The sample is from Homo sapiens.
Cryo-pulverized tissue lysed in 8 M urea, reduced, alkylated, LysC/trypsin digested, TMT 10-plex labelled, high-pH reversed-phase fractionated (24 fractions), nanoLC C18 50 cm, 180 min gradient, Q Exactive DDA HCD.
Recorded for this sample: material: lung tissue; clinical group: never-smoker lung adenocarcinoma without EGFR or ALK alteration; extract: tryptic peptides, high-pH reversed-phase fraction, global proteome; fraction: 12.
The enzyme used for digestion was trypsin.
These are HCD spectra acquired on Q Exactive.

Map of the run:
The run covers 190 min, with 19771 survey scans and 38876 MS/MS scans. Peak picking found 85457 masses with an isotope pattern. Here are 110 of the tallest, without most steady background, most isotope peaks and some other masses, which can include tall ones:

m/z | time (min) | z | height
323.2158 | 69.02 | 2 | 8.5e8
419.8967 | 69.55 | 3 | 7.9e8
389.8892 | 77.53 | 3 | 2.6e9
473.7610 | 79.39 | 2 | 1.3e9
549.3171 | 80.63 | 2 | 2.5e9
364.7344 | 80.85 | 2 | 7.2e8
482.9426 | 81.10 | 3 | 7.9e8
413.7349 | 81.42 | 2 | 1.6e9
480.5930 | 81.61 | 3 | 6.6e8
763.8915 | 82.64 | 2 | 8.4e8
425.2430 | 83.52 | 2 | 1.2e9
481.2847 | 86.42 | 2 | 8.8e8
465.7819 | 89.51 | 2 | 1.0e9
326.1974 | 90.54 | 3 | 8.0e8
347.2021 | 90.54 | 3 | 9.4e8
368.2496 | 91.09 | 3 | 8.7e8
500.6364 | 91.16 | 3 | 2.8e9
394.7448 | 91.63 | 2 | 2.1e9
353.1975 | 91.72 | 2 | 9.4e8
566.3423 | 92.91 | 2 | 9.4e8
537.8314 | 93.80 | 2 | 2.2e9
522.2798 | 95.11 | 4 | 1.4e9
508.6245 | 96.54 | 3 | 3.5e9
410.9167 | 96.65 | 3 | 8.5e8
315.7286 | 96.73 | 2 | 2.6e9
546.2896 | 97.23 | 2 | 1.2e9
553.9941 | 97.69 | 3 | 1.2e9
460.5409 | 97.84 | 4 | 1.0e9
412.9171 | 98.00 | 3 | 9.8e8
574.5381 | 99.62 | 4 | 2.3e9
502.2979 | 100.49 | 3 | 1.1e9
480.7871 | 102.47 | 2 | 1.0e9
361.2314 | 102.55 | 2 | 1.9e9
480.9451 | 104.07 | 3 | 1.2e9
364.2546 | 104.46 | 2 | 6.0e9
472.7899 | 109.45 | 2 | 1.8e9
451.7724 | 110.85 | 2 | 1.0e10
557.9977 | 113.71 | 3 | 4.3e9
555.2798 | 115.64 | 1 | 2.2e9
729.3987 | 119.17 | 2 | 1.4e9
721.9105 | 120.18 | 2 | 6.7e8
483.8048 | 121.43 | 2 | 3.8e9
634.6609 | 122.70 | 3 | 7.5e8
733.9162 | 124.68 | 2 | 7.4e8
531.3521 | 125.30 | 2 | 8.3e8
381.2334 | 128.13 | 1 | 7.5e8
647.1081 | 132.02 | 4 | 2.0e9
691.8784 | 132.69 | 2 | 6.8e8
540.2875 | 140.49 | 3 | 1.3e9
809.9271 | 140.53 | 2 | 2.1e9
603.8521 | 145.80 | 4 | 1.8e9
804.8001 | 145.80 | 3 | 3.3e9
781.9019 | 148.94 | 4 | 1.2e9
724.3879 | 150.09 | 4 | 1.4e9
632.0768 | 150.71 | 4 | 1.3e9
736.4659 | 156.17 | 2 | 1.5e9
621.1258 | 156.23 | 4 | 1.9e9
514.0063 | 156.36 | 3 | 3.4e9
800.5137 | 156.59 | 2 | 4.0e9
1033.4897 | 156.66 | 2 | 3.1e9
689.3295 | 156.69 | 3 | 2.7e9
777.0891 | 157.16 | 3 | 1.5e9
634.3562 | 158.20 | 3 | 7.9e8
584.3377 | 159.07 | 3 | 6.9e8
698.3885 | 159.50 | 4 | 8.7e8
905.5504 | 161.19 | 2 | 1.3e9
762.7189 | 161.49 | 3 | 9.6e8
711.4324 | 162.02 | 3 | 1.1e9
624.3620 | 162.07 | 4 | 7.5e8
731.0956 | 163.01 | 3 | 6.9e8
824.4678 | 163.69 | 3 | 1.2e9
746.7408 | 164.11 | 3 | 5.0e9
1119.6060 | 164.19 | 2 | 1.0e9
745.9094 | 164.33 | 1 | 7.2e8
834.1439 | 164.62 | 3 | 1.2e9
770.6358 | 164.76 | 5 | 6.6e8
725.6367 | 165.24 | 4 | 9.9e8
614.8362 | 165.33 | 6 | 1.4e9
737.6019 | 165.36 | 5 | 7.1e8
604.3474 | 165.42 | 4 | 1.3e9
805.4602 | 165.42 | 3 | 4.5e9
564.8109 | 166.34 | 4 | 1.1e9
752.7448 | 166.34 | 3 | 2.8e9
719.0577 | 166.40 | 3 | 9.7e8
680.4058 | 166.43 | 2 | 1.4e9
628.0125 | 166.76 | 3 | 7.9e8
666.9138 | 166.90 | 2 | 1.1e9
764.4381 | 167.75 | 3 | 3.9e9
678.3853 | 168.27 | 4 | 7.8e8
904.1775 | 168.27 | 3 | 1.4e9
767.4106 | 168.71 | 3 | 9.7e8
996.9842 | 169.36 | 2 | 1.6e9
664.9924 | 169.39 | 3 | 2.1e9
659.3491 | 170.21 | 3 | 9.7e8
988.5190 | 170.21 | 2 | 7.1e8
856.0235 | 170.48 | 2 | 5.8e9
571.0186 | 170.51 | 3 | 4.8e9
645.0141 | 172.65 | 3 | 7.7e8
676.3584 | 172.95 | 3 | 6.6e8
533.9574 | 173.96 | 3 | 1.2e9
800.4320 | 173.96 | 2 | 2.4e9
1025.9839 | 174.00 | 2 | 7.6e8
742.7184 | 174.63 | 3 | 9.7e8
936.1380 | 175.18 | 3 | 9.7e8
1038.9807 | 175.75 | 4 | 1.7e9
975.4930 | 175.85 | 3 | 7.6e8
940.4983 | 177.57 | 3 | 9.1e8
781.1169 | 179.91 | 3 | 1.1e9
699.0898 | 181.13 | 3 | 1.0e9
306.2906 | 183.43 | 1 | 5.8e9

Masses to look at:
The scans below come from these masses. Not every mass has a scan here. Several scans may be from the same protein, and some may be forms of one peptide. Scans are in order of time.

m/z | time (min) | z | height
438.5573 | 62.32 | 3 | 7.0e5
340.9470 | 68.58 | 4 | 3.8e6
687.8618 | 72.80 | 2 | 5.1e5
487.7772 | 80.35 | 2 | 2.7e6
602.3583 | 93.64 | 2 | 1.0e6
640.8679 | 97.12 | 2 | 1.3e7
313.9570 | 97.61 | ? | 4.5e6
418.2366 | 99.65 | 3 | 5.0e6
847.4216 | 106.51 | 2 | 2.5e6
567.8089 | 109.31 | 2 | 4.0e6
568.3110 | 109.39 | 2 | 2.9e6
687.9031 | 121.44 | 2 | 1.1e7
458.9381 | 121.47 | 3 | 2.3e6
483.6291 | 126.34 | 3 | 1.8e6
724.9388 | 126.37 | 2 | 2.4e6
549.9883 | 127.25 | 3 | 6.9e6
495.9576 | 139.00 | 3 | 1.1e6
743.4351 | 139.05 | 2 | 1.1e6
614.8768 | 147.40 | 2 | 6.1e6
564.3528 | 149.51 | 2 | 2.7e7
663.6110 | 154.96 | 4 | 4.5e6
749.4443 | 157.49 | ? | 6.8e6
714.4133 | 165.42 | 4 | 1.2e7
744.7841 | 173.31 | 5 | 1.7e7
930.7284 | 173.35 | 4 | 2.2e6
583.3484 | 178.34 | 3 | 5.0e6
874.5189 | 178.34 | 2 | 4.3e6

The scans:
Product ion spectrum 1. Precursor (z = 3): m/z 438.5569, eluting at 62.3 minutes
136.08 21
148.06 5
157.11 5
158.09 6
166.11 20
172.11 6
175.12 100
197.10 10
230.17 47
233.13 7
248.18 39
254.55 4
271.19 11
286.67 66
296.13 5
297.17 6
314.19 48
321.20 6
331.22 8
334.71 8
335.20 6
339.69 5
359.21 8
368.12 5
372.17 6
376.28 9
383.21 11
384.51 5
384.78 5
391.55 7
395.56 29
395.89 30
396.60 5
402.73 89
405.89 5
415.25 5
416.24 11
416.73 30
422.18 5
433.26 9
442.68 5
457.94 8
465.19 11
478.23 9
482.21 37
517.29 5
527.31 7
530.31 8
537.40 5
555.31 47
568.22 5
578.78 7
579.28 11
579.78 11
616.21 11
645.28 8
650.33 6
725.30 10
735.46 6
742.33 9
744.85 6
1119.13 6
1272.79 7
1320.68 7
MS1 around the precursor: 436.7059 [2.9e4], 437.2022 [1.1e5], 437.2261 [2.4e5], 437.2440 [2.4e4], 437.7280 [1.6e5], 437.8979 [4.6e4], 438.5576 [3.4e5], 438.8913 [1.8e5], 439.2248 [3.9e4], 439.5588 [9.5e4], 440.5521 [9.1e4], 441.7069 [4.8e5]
Identified fragments:
y1+	175.12
y2+	331.22
y2++	166.11
y3+	482.21
y4+	645.28
y5+	742.33
y7++	478.23
b1+	359.21
b2+	416.24
b3++	286.67
b4++	335.20
b5++	416.73
y1-H2O+	157.11
y1-NH3+	158.09
y2-NH3+	314.19
y3-NH3+	465.19
y5-NH3+	725.30
b3-NH3+	555.31
int RPYC[+47.9847]	568.22
Y immonium	136.08
cleaved tag	230.17
Shortlist: {"[+229.1629]-EGRPYC[+47.9847]RR": "probable"}
Source protein: Transforming growth factor beta-1-induced transcript 1 protein (TGFB1I1, O43294)

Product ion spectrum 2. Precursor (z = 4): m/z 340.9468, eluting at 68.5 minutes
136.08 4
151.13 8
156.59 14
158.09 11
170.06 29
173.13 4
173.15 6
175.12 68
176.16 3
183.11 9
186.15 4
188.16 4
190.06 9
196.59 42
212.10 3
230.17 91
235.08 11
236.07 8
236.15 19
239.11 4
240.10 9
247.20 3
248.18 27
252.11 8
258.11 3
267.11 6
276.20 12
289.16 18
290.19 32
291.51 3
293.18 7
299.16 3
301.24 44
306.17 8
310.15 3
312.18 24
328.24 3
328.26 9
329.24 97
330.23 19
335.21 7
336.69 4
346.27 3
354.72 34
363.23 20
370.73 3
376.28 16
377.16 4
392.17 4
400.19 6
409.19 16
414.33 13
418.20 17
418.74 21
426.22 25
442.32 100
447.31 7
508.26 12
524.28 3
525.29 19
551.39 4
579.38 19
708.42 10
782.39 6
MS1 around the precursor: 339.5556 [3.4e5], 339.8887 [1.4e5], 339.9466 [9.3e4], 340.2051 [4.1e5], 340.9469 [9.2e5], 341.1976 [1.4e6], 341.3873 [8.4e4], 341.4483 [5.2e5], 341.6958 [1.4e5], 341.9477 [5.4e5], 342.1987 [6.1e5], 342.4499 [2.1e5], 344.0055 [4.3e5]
Identified fragments:
y1+	175.12
y2+	312.18
y2++	156.59
y3+	426.22
y4+	525.29
y6+	782.39
b1+	329.24
b2+	442.32
b3+	579.38
b3++	290.19
b4+	708.42
b4++	354.72
b5++	418.74
y1-NH3+	158.09
y3-NH3+	409.19
y4-NH3+	508.26
a1+	301.24
a2+	414.33
a3+	551.39
prec-NH3++++	336.69
int HE-CO	239.11
int EQ-H2O	240.10
int NH	252.11
int EQ	258.11
int HE	267.11
cleaved tag	230.17
Shortlist: {"[+229.1629]-VIHEQVNHR": "confident"}
Source protein: DNA topoisomerase 2-alpha (TOP2A, P11388)

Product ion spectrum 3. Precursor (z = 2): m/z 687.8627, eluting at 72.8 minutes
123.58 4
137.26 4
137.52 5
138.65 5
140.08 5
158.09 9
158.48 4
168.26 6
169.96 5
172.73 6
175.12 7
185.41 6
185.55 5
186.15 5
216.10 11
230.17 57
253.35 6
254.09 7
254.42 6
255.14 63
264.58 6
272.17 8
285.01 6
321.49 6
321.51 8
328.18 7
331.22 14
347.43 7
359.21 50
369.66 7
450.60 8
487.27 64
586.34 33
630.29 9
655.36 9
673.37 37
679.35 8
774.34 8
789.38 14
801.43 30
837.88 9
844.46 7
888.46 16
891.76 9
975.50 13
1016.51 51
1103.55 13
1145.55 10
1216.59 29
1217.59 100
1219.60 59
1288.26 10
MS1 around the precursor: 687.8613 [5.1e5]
Identified fragments:
y1+	175.12
y2+	272.17
y7+	789.38
y9+	1016.51
b1+	359.21
b2+	487.27
b3+	586.34
b4+	673.37
b5+	801.43
b6+	888.46
b7+	975.50
b8+	1103.55
y1-NH3+	158.09
y2-NH3+	255.14
b4-H2O+	655.36
a1+	331.22
prec-NH3++	679.35
int SQ	216.10
cleaved tag	230.17
Shortlist: {"[+229.1629]-EQVSQSSQPR": "confident"}
Source protein: Specifically androgen-regulated gene protein (SARG, Q9BW04)

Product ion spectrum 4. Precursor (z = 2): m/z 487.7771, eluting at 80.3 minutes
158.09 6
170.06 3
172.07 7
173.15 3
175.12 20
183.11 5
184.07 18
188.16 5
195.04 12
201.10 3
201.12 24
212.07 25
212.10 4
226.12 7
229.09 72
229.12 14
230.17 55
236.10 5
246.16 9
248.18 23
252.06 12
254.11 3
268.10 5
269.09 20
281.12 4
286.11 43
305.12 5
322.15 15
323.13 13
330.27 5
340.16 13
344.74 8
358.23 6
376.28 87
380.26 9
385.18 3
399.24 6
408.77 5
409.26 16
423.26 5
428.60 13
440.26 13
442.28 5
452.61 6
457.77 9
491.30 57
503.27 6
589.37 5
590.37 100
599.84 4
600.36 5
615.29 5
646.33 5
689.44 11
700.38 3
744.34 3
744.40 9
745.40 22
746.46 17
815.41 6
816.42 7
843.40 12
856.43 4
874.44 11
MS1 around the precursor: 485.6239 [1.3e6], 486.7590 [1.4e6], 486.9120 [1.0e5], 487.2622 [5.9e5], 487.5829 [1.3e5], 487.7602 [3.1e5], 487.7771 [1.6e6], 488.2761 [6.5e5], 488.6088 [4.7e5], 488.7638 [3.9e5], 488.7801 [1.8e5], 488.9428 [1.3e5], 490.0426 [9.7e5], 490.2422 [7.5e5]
Identified fragments:
y1+	376.28
y2+	491.30
y3+	590.37
y4+	689.44
y5+	746.46
b2+	229.09
b3+	286.11
b4+	385.18
b2-NH3+	212.07
b3-H2O+	268.10
b3-NH3+	269.09
a2+	201.10
int NG	172.07
cleaved tag	230.17
Shortlist: {"NNGVVDK[+229.1629]": "confident"}
Source protein: Bifunctional purine biosynthesis protein ATIC (ATIC, P31939)

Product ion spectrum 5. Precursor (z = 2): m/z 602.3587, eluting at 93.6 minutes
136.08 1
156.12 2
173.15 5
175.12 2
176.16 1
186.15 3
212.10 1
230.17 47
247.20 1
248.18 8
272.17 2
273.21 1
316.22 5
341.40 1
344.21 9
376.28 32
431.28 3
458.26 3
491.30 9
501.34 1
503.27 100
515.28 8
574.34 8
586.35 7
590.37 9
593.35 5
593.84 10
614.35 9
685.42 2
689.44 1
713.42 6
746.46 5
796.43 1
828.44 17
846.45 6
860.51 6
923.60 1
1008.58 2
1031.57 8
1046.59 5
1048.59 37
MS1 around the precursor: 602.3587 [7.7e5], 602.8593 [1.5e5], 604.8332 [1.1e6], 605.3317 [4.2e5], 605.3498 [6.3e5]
Against scan 4, the neutral mass is about 229.16 Da heavier. Recurring here: scan 4's y1+, y2+, y3+, y4+ and y5+. Shifted by that mass: scan 4's b2+ to 458.26, b3+ to 515.28, b4+ to 614.35.
Identified fragments:
y1+	376.28
y2+	491.30
y3+	590.37
y4+	689.44
y5+	746.46
y6+	860.51
b1+	344.21
b2+	458.26
b3+	515.28
b4+	614.35
b5+	713.42
b6+	828.44
a1+	316.22
a4+	586.35
a5+	685.42
prec-H2O++	593.35
prec-NH3++	593.84
cleaved tag	230.17
Shortlist: {"[+229.1629]-NNGVVDK[+229.1629]": "confident"}
Source protein: Bifunctional purine biosynthesis protein ATIC (ATIC, P31939)

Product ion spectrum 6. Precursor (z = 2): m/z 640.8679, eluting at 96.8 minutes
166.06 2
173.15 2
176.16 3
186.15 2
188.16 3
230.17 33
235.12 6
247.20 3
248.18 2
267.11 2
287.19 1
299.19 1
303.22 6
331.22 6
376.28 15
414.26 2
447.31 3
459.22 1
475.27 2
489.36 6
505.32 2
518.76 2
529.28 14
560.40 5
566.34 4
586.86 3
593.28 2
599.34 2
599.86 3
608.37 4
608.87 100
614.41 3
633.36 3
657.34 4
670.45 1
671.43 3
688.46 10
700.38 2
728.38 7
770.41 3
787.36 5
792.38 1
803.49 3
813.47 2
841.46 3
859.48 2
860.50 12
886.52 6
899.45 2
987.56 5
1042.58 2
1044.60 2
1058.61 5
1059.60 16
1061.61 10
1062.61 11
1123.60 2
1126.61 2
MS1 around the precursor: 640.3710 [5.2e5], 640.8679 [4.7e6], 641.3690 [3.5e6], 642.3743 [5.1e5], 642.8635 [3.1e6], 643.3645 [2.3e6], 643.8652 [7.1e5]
Identified fragments:
y1+	376.28
y2+	489.36
y3+	560.40
y4+	688.46
y5+	803.49
b1+	331.22
b3+	593.28
b5+	792.38
y4-H2O+	670.45
y4-NH3+	671.43
y6-CH4SO+	886.52
b2-CH4SO+	414.26
b3-CH4SO+	529.28
b4-CH4SO+	657.34
b5-CH4SO+	728.38
b6-CH4SO+	841.46
a1+	303.22
prec-CH4SO++	608.87
cleaved tag	230.17
Shortlist: {"[+229.1629]-TM[+15.9949]DQALK[+229.1629]": "confident"}
Source protein: Isoform 2 of Tropomyosin beta chain (TPM2, P07951-2) (or a close relative)

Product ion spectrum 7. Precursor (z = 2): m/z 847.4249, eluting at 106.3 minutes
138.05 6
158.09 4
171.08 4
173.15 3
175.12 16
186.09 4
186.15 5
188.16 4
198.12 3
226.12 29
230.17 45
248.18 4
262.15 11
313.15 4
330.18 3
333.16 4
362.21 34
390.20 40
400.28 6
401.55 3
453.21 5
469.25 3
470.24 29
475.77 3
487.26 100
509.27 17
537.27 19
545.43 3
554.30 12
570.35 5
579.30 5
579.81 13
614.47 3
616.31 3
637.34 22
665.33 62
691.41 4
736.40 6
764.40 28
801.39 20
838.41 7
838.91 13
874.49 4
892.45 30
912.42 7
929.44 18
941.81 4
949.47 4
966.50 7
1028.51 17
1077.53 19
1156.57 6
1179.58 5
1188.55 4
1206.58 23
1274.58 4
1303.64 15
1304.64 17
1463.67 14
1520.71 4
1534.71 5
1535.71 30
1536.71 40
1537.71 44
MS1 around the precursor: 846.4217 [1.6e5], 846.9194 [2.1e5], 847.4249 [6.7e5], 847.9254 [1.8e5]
Identified fragments:
y1+	175.12
y2+	262.15
y4+	487.26
y5+	616.31
y7+	801.39
y8+	929.44
y9+	1028.51
y10+	1156.57
b1+	390.20
b2+	537.27
b3+	665.33
b4+	764.40
b5+	892.45
b6+	949.47
b7+	1077.53
b8+	1206.58
b9+	1303.64
y1-NH3+	158.09
y4-H2O+	469.25
y4-NH3+	470.24
y8-NH3+	912.42
b8-H2O+	1188.55
a1+	362.21
a2+	509.27
a3+	637.34
a4+	736.40
prec-NH3++	838.41
int QG	186.09
int PQ-CO	198.12
int PQ	226.12
int PQS	313.15
cleaved tag	230.17
prec-NH3++ 13C	838.91
b9+ 13C	1304.64
Shortlist: {"[+229.1629]-C[+57.0215]FQVQGQEPQSR as its M+1 isotope": "confident"}
Source protein: C-type mannose receptor 2 (MRC2, Q9UBG0)

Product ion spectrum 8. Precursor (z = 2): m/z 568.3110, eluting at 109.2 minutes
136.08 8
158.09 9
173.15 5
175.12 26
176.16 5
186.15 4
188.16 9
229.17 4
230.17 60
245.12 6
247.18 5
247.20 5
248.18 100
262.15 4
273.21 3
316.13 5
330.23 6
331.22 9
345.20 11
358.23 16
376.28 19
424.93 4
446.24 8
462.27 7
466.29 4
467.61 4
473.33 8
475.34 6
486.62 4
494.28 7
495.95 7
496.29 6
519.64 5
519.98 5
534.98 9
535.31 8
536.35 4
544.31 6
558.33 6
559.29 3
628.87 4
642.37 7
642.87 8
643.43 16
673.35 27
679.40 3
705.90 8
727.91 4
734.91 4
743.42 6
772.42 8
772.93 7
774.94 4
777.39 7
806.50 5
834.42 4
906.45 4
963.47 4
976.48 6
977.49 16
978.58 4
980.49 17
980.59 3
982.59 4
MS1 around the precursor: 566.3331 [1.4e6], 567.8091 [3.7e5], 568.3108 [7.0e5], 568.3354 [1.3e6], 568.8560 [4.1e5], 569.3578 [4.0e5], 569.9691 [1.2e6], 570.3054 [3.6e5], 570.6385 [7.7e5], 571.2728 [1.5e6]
Identified fragments:
y1+	175.12
y2+	262.15
y4+	462.27
y6+	777.39
b1+	358.23
b2+	544.31
b3+	673.35
b4+	772.42
y1-NH3+	158.09
y2-NH3+	245.12
a1+	330.23
prec-NH3++	559.29
cleaved tag	230.17
Shortlist: {"[+229.1629]-QWEVTSR as its M+1 isotope": "confident"}
Source protein: Phosphatidylinositol 3,4,5-trisphosphate 5-phosphatase 1 (INPP5D, Q92835)

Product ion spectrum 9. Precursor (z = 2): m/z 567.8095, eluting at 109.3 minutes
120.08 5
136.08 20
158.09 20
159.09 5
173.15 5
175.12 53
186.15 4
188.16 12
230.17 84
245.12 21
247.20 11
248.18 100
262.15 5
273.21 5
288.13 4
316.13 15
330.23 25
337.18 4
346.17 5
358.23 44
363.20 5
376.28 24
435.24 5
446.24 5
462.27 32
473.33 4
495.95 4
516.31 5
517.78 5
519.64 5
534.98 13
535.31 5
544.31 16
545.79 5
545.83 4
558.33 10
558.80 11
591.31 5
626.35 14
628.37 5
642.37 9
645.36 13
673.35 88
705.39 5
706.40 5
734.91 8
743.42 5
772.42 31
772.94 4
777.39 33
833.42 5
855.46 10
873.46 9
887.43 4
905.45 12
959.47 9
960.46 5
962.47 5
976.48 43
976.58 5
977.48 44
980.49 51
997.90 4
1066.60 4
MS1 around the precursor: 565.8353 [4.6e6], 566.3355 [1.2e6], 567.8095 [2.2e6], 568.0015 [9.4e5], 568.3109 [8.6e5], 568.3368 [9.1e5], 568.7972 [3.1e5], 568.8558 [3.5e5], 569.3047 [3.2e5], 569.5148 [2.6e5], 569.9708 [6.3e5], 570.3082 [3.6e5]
Identified fragments:
y1+	175.12
y2+	262.15
y3+	363.20
y4+	462.27
y5+	591.31
y6+	777.39
b1+	358.23
b2+	544.31
b3+	673.35
b4+	772.42
b5+	873.46
y1-NH3+	158.09
y2-NH3+	245.12
y3-NH3+	346.17
b5-H2O+	855.46
a1+	330.23
a2+	516.31
a3+	645.36
prec-H2O++	558.80
int WE-CO	288.13
int WE	316.13
W immonium	159.09
cleaved tag	230.17
Shortlist: {"[+229.1629]-QWEVTSR": "confident"}
Source protein: Phosphatidylinositol 3,4,5-trisphosphate 5-phosphatase 1 (INPP5D, Q92835)

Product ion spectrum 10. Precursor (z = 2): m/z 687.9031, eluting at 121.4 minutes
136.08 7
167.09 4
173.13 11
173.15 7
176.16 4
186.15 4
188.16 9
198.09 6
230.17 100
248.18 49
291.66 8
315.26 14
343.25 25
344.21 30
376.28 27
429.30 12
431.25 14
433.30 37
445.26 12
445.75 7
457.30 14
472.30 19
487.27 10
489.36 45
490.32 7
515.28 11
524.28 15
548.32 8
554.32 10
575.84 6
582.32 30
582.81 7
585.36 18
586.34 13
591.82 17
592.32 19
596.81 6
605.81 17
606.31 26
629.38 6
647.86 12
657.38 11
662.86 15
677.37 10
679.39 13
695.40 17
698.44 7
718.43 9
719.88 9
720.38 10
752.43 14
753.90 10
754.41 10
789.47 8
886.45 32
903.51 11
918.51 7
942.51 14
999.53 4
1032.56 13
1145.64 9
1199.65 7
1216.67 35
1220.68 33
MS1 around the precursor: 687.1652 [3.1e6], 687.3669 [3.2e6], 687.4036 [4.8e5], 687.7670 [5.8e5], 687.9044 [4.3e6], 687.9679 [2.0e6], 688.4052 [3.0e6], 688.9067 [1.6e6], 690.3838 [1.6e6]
Identified fragments:
y1+	376.28
y2+	489.36
y5+	718.43
y6+	789.47
y7+	903.51
y8+	1032.56
b1+	343.25
b2+	472.30
b3+	586.34
b4+	657.38
b7+	886.45
b8+	999.53
a1+	315.26
a4+	629.38
prec-NH3++	679.39
cleaved tag	230.17
Shortlist: {"[+229.1629]-LENAGGDLK[+229.1629]": "confident"}
Source protein: GMP synthase [glutamine-hydrolyzing] (GMPS, P49915)

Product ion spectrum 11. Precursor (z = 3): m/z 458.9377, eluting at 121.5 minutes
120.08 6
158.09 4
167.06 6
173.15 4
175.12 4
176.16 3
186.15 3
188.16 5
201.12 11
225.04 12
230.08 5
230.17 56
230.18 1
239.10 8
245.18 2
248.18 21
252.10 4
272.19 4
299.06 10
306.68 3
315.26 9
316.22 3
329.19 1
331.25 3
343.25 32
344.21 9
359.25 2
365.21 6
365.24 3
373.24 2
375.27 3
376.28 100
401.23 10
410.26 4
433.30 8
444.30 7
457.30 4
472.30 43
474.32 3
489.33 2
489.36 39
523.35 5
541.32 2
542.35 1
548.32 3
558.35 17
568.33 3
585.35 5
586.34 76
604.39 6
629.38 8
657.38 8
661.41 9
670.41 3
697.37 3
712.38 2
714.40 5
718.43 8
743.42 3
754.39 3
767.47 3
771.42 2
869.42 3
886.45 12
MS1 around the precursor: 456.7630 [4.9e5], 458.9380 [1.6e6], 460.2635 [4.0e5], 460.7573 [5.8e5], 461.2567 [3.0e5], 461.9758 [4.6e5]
The same neutral mass as scan 10, in a different charge state and at about the same time. The peaks in common include scan 10's b1+, b2+, b3+, b4+, b7+, y1+, y2+ and y5+.
Identified fragments:
y1+	376.28
y2+	489.36
y2++	245.18
y3+	604.39
y4+	661.41
y5+	718.43
b1+	343.25
b2+	472.30
b3+	586.34
b4+	657.38
b5+	714.40
b6+	771.42
b7+	886.45
y1-NH3+	359.25
b3-H2O+	568.33
b5-NH3+	697.37
b6-NH3+	754.39
b7-NH3+	869.42
a1+	315.26
a2+	444.30
a3+	558.35
a4+	629.38
a6+	743.42
int GGD	230.08
cleaved tag	230.17
Shortlist: {"[+229.1629]-LENAGGDLK[+229.1629]": "confident"}
Source protein: GMP synthase [glutamine-hydrolyzing] (GMPS, P49915)

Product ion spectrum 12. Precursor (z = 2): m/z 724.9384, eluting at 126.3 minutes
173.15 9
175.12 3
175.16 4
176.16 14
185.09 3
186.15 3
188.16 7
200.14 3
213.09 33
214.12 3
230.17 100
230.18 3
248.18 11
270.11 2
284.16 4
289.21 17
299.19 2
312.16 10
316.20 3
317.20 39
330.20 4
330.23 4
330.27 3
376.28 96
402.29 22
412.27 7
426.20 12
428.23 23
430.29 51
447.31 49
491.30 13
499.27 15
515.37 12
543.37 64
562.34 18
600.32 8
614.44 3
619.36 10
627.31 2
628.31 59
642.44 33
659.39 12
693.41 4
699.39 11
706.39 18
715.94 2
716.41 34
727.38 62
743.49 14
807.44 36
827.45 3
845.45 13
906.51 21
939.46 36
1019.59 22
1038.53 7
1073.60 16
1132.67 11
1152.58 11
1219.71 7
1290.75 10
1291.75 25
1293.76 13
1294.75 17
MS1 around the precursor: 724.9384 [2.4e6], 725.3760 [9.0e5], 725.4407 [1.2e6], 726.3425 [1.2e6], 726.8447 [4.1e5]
Identified fragments:
y1+	376.28
y2+	491.30
y3+	619.36
y4+	706.39
y5+	807.44
y6+	906.51
y7+	1019.59
y8+	1132.67
b1+	317.20
b2+	430.29
b3+	543.37
b4+	642.44
b5+	743.49
b8+	1073.60
b2-H2O+	412.27
a1+	289.21
a2+	402.29
a3+	515.37
a4+	614.44
prec-H2O++	715.94
cleaved tag	230.17
Shortlist: {"[+229.1629]-SILVTSQDK[+229.1629]": "confident"}
Source protein: Ral guanine nucleotide dissociation stimulator-like 2 (RGL2, O15211) (or a close relative)

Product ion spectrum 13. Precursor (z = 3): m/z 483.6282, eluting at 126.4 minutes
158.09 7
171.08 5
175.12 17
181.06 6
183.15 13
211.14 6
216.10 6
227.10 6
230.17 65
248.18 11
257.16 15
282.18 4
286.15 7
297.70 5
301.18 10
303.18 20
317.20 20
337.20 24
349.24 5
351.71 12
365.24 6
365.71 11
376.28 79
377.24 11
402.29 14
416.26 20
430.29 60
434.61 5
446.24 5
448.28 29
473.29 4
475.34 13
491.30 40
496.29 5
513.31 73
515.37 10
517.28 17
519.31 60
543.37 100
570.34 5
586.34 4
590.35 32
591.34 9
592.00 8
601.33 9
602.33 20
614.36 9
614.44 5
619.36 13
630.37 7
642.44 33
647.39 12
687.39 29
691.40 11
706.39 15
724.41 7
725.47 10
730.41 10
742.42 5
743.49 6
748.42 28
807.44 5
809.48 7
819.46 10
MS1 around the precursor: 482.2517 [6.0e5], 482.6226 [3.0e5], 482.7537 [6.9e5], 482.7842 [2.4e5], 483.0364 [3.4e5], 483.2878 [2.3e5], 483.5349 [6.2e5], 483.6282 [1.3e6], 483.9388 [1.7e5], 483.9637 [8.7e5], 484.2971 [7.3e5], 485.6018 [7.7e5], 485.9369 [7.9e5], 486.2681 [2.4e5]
Same neutral mass as scan 12, at another charge and at about the same time. Recurring here: scan 12's b3+, b4+, b5+, y1+, y2+, y3+, y4+ and y5+.
Identified fragments:
y1+	376.28
y2+	491.30
y3+	619.36
y4+	706.39
y5+	807.44
b1+	317.20
b2+	430.29
b3+	543.37
b4+	642.44
b5+	743.49
y2-H2O+	473.29
y3-NH3+	602.33
y3-H2O++	301.18
b5-H2O+	725.47
a2+	402.29
a3+	515.37
a4+	614.44
cleaved tag	230.17
Shortlist: {"[+229.1629]-SILVTSQDK[+229.1629]": "confident"}
Source protein: Ral guanine nucleotide dissociation stimulator-like 2 (RGL2, O15211) (or a close relative)

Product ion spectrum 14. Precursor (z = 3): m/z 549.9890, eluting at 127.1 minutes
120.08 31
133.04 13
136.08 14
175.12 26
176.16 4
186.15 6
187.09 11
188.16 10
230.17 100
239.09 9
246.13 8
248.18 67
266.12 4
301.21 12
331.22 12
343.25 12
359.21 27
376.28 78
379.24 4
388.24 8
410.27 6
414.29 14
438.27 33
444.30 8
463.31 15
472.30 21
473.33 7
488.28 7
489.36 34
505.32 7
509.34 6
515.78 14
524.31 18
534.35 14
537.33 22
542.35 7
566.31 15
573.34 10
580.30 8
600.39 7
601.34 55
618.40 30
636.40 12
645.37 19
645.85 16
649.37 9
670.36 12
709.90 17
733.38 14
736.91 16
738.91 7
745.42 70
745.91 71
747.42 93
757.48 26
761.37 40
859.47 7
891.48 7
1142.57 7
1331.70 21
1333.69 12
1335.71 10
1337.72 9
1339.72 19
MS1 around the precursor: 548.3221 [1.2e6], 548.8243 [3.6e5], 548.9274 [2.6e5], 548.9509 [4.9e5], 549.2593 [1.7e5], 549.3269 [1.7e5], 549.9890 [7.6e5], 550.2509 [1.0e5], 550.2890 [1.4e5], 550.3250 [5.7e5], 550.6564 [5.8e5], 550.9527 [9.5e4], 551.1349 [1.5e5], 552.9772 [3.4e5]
Identified fragments:
y1+	376.28
y2+	489.36
y3+	618.40
y5++	444.30
y6++	524.31
y8++	645.37
b1+	359.21
b2+	472.30
b3+	601.34
b4+	761.37
b6++	515.78
b7++	580.30
y3-H2O+	600.39
y4-NH3+	757.48
y4-NH3++	379.24
b7-NH3+	1142.57
a1+	331.22
a3+	573.34
a4+	733.38
C(cam) immonium	133.04
cleaved tag	230.17
Shortlist: {"[+229.1629]-ELEC[+57.0215]IREIK[+229.1629]": "confident"}
Source protein: GMP synthase [glutamine-hydrolyzing] (GMPS, P49915)

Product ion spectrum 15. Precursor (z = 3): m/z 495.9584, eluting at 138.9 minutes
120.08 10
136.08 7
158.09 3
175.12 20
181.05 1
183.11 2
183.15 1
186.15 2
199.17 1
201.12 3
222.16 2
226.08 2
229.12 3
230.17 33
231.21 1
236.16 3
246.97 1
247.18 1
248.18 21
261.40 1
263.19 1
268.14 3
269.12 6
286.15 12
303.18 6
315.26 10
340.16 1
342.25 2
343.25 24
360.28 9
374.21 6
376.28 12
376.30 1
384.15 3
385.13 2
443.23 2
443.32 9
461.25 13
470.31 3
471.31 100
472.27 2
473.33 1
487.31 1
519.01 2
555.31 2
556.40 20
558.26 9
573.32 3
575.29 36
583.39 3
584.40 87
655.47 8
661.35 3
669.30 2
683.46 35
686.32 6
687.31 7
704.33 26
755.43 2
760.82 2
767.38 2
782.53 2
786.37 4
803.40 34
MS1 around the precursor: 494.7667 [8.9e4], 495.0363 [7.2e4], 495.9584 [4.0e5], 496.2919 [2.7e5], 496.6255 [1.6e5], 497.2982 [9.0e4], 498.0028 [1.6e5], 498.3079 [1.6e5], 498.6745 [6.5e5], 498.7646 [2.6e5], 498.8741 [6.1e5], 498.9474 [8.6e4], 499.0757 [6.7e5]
Identified fragments:
y1+	175.12
y2+	303.18
y3+	374.21
y4+	461.25
y5+	575.29
y6+	704.33
y7+	803.40
b1+	343.25
b2+	471.31
b3+	584.40
b4+	683.46
b5+	782.53
y1-NH3+	158.09
y2-NH3+	286.15
y4-H2O+	443.23
y5-NH3+	558.26
y6-H2O+	686.32
y6-NH3+	687.31
y7-NH3+	786.37
a1+	315.26
a2+	443.32
a3+	556.40
a4+	655.47
int VE-CO	201.12
int VE	229.12
cleaved tag	230.17
Shortlist: {"[+229.1629]-LQLVVENSAQR": "confident"}
Source protein: Coiled-coil domain-containing protein 22 (CCDC22, O60826)

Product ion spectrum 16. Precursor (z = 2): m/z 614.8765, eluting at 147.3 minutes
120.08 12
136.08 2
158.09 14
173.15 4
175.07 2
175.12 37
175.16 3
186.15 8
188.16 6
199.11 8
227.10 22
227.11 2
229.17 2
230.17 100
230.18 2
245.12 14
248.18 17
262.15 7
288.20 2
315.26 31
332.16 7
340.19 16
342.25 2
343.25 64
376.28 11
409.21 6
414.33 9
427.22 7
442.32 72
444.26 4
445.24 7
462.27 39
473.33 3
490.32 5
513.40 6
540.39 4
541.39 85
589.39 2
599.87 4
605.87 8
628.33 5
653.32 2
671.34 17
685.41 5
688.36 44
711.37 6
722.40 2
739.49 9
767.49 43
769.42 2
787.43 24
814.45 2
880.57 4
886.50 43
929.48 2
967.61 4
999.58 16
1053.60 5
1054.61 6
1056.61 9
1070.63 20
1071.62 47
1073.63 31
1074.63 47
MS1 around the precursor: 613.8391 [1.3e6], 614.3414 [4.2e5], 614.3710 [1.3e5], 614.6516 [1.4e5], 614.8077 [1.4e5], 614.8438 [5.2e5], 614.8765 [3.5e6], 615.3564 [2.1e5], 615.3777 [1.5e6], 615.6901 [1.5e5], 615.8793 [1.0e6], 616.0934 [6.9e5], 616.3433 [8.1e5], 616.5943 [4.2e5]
Identified fragments:
y1+	175.12
y2+	262.15
y4+	462.27
y6+	688.36
y7+	787.43
y8+	886.50
b1+	343.25
b2+	442.32
b3+	541.39
b5+	767.49
b6+	880.57
b7+	967.61
y1-NH3+	158.09
y2-NH3+	245.12
y3-NH3+	332.16
y4-H2O+	444.26
y4-NH3+	445.24
y6-NH3+	671.34
y7-H2O+	769.42
a1+	315.26
a2+	414.33
a3+	513.40
a5+	739.49
prec-H2O++	605.87
int SS	175.07
int PE-CO	199.11
int PE	227.10
int PEL	340.19
int PELS	427.22
cleaved tag	230.17
Shortlist: {"[+229.1629]-LVVPELSSR": "confident"}
Source protein: Coiled-coil domain-containing protein 22 (CCDC22, O60826)

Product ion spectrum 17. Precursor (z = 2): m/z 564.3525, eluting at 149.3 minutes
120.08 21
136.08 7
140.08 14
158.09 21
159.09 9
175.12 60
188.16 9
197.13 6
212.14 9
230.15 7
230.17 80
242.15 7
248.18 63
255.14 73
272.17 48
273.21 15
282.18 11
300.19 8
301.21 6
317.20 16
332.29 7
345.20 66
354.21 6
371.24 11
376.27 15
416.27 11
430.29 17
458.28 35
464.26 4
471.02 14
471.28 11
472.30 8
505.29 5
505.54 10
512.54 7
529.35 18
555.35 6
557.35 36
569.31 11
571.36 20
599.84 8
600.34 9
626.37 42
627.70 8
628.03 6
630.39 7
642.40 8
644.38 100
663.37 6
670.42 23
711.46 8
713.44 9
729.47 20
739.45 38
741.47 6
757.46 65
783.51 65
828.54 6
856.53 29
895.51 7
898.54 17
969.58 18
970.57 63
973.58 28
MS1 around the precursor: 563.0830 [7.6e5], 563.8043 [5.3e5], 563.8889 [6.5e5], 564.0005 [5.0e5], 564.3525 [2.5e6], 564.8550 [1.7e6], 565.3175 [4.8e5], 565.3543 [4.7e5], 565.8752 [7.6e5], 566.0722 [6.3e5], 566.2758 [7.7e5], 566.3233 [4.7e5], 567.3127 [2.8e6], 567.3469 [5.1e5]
Identified fragments:
y1+	175.12
y2+	272.17
y3+	371.24
y5+	571.36
y6+	670.42
y7+	783.51
b1+	345.20
b2+	458.28
b3+	557.35
b4+	644.38
b5+	757.46
b6+	856.53
y1-NH3+	158.09
y2-NH3+	255.14
y3-NH3+	354.21
b4-H2O+	626.37
b5-H2O+	739.45
a1+	317.20
a2+	430.29
a3+	529.35
a5+	729.47
a6+	828.54
prec-H2O++	555.35
int VP	197.13
int IVS-H2O	282.18
int IVS	300.19
cleaved tag	230.17
Shortlist: {"[+229.1629]-DIVSLVPR": "confident"}
Source protein: Fatty acid CoA ligase Acsl3 (ACSL3, O95573)

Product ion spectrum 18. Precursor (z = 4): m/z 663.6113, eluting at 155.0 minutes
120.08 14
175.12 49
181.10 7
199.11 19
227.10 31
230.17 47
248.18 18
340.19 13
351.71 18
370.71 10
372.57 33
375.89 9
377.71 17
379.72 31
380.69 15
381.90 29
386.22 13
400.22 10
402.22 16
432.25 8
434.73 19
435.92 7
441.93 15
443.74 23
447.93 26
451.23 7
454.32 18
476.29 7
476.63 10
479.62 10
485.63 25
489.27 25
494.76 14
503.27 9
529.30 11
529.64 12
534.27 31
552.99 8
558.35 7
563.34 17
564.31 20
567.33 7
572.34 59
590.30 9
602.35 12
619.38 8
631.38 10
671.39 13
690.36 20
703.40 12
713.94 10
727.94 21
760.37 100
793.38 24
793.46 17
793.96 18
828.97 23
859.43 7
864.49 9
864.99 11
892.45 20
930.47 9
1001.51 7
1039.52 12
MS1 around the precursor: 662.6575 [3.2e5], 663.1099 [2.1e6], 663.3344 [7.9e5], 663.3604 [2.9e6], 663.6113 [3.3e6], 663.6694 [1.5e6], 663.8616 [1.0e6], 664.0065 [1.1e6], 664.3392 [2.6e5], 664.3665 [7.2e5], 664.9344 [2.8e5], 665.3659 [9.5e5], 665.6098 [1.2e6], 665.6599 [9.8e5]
Identified fragments:
y1+	175.12
y4+	534.27
y6+	760.37
y6++	380.69
y7+	859.43
y8+	930.47
y9+	1001.51
b2+	402.22
b3+	503.27
b4+	590.30
int PEI	340.19
cleaved tag	230.17
Shortlist: {"[+229.1629]-GDTSM[+15.9949]LK[+229.1629]PTLMAAVPEIMDR as its M+1 isotope": "likely", "[+229.1629]-GDTSMLK[+229.1629]PTLM[+15.9949]AAVPEIMDR as its M+1 isotope": "unlikely"}
Source protein: Fatty acid CoA ligase Acsl3 (ACSL3, O95573)

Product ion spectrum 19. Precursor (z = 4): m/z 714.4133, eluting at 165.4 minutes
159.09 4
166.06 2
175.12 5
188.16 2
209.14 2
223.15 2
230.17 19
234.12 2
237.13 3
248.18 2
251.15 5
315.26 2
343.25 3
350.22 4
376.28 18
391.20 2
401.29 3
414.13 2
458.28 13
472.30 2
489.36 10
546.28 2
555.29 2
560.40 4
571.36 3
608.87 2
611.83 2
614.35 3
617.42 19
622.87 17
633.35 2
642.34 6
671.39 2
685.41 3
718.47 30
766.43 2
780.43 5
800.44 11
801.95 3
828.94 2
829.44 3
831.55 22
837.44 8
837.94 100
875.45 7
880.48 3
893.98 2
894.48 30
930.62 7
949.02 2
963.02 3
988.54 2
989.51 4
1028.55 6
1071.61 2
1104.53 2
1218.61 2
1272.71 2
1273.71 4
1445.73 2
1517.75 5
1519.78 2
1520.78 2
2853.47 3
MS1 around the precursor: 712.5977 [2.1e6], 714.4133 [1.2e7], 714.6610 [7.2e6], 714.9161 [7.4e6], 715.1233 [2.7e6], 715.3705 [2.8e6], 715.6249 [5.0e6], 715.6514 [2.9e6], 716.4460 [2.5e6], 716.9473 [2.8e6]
Identified fragments:
y1+	376.28
y2+	489.36
y3+	560.40
y4+	617.42
y5+	718.47
y6+	831.55
y7+	930.62
b1+	343.25
b2+	458.28
b3+	571.36
b4+	685.41
b5+	800.44
b7++	622.87
b9++	780.43
b10++	837.94
b11++	894.48
b12++	963.02
b12+++	642.34
b7-NH3++	614.35
b10-H2O++	828.94
a1+	315.26
int HV-CO	209.14
int IH-CO	223.15
int HV	237.13
int IH	251.15
int IHV	350.22
W immonium	159.09
cleaved tag	230.17
b10-H2O++ 13C	829.44
Shortlist: {"[+229.1629]-LDLNDSK[+229.1629]WEDIHVITGALK[+229.1629]": "confident"}
Source protein: Rho GTPase-activating protein 12 (ARHGAP12, Q8IWW6)

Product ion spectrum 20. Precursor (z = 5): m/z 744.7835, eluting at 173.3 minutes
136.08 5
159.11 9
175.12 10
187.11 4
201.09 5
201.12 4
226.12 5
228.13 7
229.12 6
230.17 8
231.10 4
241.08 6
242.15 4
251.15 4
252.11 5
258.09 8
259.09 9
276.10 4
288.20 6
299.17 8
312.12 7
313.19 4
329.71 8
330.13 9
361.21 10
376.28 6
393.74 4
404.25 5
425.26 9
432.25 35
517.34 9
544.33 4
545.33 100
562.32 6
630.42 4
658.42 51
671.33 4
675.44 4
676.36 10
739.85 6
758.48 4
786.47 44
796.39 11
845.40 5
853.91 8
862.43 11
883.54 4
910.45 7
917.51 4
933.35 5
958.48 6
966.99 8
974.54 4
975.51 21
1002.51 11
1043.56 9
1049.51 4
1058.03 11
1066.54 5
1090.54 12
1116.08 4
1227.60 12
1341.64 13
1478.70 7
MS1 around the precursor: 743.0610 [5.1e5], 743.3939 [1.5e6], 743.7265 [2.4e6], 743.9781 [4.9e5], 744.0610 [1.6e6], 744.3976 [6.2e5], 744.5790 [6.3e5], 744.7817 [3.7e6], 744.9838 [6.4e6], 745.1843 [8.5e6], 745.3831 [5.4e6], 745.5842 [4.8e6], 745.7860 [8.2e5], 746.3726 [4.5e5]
Identified fragments:
y1+	175.12
y2+	288.20
y3+	425.26
y4+	562.32
y5+	676.36
y7+	862.43
y8+	975.51
y9+	1090.54
y10+	1227.60
y11+	1341.64
y11++	671.33
y12+	1478.70
y12++	739.85
y13++	796.39
y14++	853.91
y15++	910.45
y16++	966.99
y17++	1002.51
y18++	1066.54
y19++	1116.08
b1+	361.21
b2+	432.25
b3+	545.33
b4+	658.42
b5+	786.47
b6+	917.51
b7+	974.54
y7-NH3+	845.40
y8-NH3+	958.48
y18-NH3++	1058.03
b8-H2O+	1043.56
a2+	404.25
a3+	517.34
a4+	630.42
a5+	758.48
int SV-CO	159.11
int SV	187.11
int EA	201.09
int VE-CO	201.12
int VQ	228.13
int VE	229.12
int EE-CO	231.10
int EE-H2O	241.08
int IQ	242.15
int LH	251.15
int HN	252.11
int MGS-H2O	258.09
int EE	259.09
int MGS	276.10
int AVQ	299.17
int EEA-H2O	312.12
int QAL	313.19
int EEA	330.13
cleaved tag	230.17
Shortlist: {"[+229.1629]-MALIQMGSVEEAVQALIDLHNHDLGENHHLR": "confident"}
Source protein: Polypyrimidine tract-binding protein 1 (PTBP1, P26599)

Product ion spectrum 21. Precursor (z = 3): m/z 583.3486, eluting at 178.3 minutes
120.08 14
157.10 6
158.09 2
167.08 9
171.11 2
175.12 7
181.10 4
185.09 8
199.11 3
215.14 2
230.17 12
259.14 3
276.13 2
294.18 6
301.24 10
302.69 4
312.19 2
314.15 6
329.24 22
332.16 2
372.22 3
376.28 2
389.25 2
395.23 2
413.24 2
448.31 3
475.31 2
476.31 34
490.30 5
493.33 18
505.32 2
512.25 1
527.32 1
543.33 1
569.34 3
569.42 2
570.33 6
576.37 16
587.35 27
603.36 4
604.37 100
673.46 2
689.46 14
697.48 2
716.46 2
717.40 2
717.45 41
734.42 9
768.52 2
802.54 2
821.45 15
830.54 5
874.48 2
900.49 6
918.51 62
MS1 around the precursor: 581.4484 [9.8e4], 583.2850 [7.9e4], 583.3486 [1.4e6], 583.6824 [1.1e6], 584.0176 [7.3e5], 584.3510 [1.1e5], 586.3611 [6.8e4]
Identified fragments:
y1+	175.12
y3+	389.25
y4+	490.30
y5+	587.35
y5++	294.18
y6+	734.42
y7+	821.45
y8+	918.51
b1+	329.24
b2+	476.31
b3+	604.37
b4+	717.45
b5+	830.54
y1-NH3+	158.09
y2-NH3+	259.14
y3-NH3+	372.22
y5-H2O+	569.34
y5-NH3+	570.33
y8-H2O+	900.49
a1+	301.24
a2+	448.31
a3+	576.37
a4+	689.46
a5+	802.54
int PS-CO	157.10
int PS-H2O	167.08
int PT-CO	171.11
int PT-H2O	181.10
int PS	185.09
int PT	199.11
int TL	215.14
int FQ	276.13
int PTL	312.19
int PSF-H2O	314.15
int PSF	332.16
int PTLT	413.24
F immonium	120.08
cleaved tag	230.17
Shortlist: {"[+229.1629]-VFQLLPSFPTLTR": "confident"}
Source protein: Kinase suppressor of Ras 1 (KSR1, Q8IVT5)

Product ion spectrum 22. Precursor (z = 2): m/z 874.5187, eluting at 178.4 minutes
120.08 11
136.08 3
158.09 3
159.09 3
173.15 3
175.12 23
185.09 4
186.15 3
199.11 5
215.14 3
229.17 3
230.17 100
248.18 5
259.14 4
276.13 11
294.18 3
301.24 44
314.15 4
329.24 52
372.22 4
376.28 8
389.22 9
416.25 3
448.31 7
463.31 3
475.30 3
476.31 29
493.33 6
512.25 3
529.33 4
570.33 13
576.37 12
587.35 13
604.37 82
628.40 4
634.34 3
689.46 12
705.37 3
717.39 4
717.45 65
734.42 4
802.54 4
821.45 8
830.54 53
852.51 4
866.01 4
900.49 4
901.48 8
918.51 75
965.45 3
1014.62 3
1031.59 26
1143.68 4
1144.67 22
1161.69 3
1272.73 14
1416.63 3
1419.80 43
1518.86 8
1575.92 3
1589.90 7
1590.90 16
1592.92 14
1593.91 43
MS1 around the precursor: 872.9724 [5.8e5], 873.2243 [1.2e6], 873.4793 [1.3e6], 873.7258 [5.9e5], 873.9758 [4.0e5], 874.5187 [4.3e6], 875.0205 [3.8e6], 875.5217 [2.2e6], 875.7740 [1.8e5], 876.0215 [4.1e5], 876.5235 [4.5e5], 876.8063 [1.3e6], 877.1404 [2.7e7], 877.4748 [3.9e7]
Same neutral mass as scan 21, at another charge and at about the same time. Shared peaks include scan 21's b3+, b4+, b5+, y1+, y5+, y6+, y7+ and y8+.
Identified fragments:
y1+	175.12
y5+	587.35
y6+	734.42
y7+	821.45
y8+	918.51
y9+	1031.59
y10+	1144.67
y11+	1272.73
y12+	1419.80
b1+	329.24
b2+	476.31
b3+	604.37
b4+	717.45
b5+	830.54
b7+	1014.62
b8+	1161.69
y1-NH3+	158.09
y2-NH3+	259.14
y3-NH3+	372.22
y5-NH3+	570.33
y6-NH3+	717.39
y8-H2O+	900.49
y8-NH3+	901.48
b8-H2O+	1143.68
a1+	301.24
a2+	448.31
a3+	576.37
a4+	689.46
a5+	802.54
prec-NH3++	866.01
int PS	185.09
int PT	199.11
int TL	215.14
int FQ	276.13
int FQL	389.22
F immonium	120.08
cleaved tag	230.17
Shortlist: {"[+229.1629]-VFQLLPSFPTLTR": "confident"}
Source protein: Kinase suppressor of Ras 1 (KSR1, Q8IVT5)

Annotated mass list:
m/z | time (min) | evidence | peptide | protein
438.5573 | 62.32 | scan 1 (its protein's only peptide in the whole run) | [+229.1629]-EGRPYC[+47.9847]RR | TGFB1I1 (rests on one peptide)
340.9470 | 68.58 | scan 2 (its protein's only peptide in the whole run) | [+229.1629]-VIHEQVNHR | TOP2A (rests on one peptide)
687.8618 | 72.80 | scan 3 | [+229.1629]-EQVSQSSQPR | SARG
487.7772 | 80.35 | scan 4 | NNGVVDK[+229.1629] | ATIC
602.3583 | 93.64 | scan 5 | [+229.1629]-NNGVVDK[+229.1629] | ATIC
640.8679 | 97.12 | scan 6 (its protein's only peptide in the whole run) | [+229.1629]-TM[+15.9949]DQALK[+229.1629] | TPM2 (or a close relative) (rests on one peptide)
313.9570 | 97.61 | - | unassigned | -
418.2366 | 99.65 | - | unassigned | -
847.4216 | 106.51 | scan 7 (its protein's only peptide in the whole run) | [+229.1629]-C[+57.0215]FQVQGQEPQSR as its M+1 isotope | MRC2 (rests on one peptide)
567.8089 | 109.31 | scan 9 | [+229.1629]-QWEVTSR | INPP5D
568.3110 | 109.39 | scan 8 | [+229.1629]-QWEVTSR as its M+1 isotope | INPP5D
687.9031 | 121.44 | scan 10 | [+229.1629]-LENAGGDLK[+229.1629] | GMPS
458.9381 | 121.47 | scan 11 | [+229.1629]-LENAGGDLK[+229.1629] | GMPS
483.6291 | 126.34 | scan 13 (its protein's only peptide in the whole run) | [+229.1629]-SILVTSQDK[+229.1629] | RGL2 (or a close relative) (rests on one peptide)
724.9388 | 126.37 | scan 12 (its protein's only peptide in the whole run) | [+229.1629]-SILVTSQDK[+229.1629] | RGL2 (or a close relative) (rests on one peptide)
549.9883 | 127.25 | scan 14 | [+229.1629]-ELEC[+57.0215]IREIK[+229.1629] | GMPS
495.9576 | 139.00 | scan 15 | [+229.1629]-LQLVVENSAQR | CCDC22
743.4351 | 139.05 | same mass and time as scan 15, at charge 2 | [+229.1629]-LQLVVENSAQR | CCDC22
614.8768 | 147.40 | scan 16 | [+229.1629]-LVVPELSSR | CCDC22
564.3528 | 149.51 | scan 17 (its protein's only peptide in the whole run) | [+229.1629]-DIVSLVPR | ACSL3 (rests on one peptide)
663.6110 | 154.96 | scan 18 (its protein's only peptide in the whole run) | [+229.1629]-GDTSM[+15.9949]LK[+229.1629]PTLMAAVPEIMDR as its M+1 isotope (site uncertain) | ACSL3 (rests on one peptide)
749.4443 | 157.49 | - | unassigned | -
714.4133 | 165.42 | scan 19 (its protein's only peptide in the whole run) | [+229.1629]-LDLNDSK[+229.1629]WEDIHVITGALK[+229.1629] | ARHGAP12 (rests on one peptide)
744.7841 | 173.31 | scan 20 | [+229.1629]-MALIQMGSVEEAVQALIDLHNHDLGENHHLR | PTBP1
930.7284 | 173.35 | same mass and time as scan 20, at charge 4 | [+229.1629]-MALIQMGSVEEAVQALIDLHNHDLGENHHLR | PTBP1
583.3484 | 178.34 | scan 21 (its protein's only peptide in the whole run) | [+229.1629]-VFQLLPSFPTLTR | KSR1 (rests on one peptide)
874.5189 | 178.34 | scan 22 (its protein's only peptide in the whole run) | [+229.1629]-VFQLLPSFPTLTR | KSR1 (rests on one peptide)

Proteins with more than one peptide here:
- Scans 10, 11 and 14: 2 peptides of GMP synthase [glutamine-hydrolyzing] (GMPS, P49915). These scans cover residues 10-18 and 223-231 of its 693 residues.
- Scans 15 and 16: 2 peptides of Coiled-coil domain-containing protein 22 (CCDC22, O60826). These scans cover residues 169-177 and 403-413 of its 627 residues.
- Scans 17 and 18: 2 peptides of Fatty acid CoA ligase Acsl3 (ACSL3, O95573). These scans cover residues 223-230 and 370-389 of its 720 residues.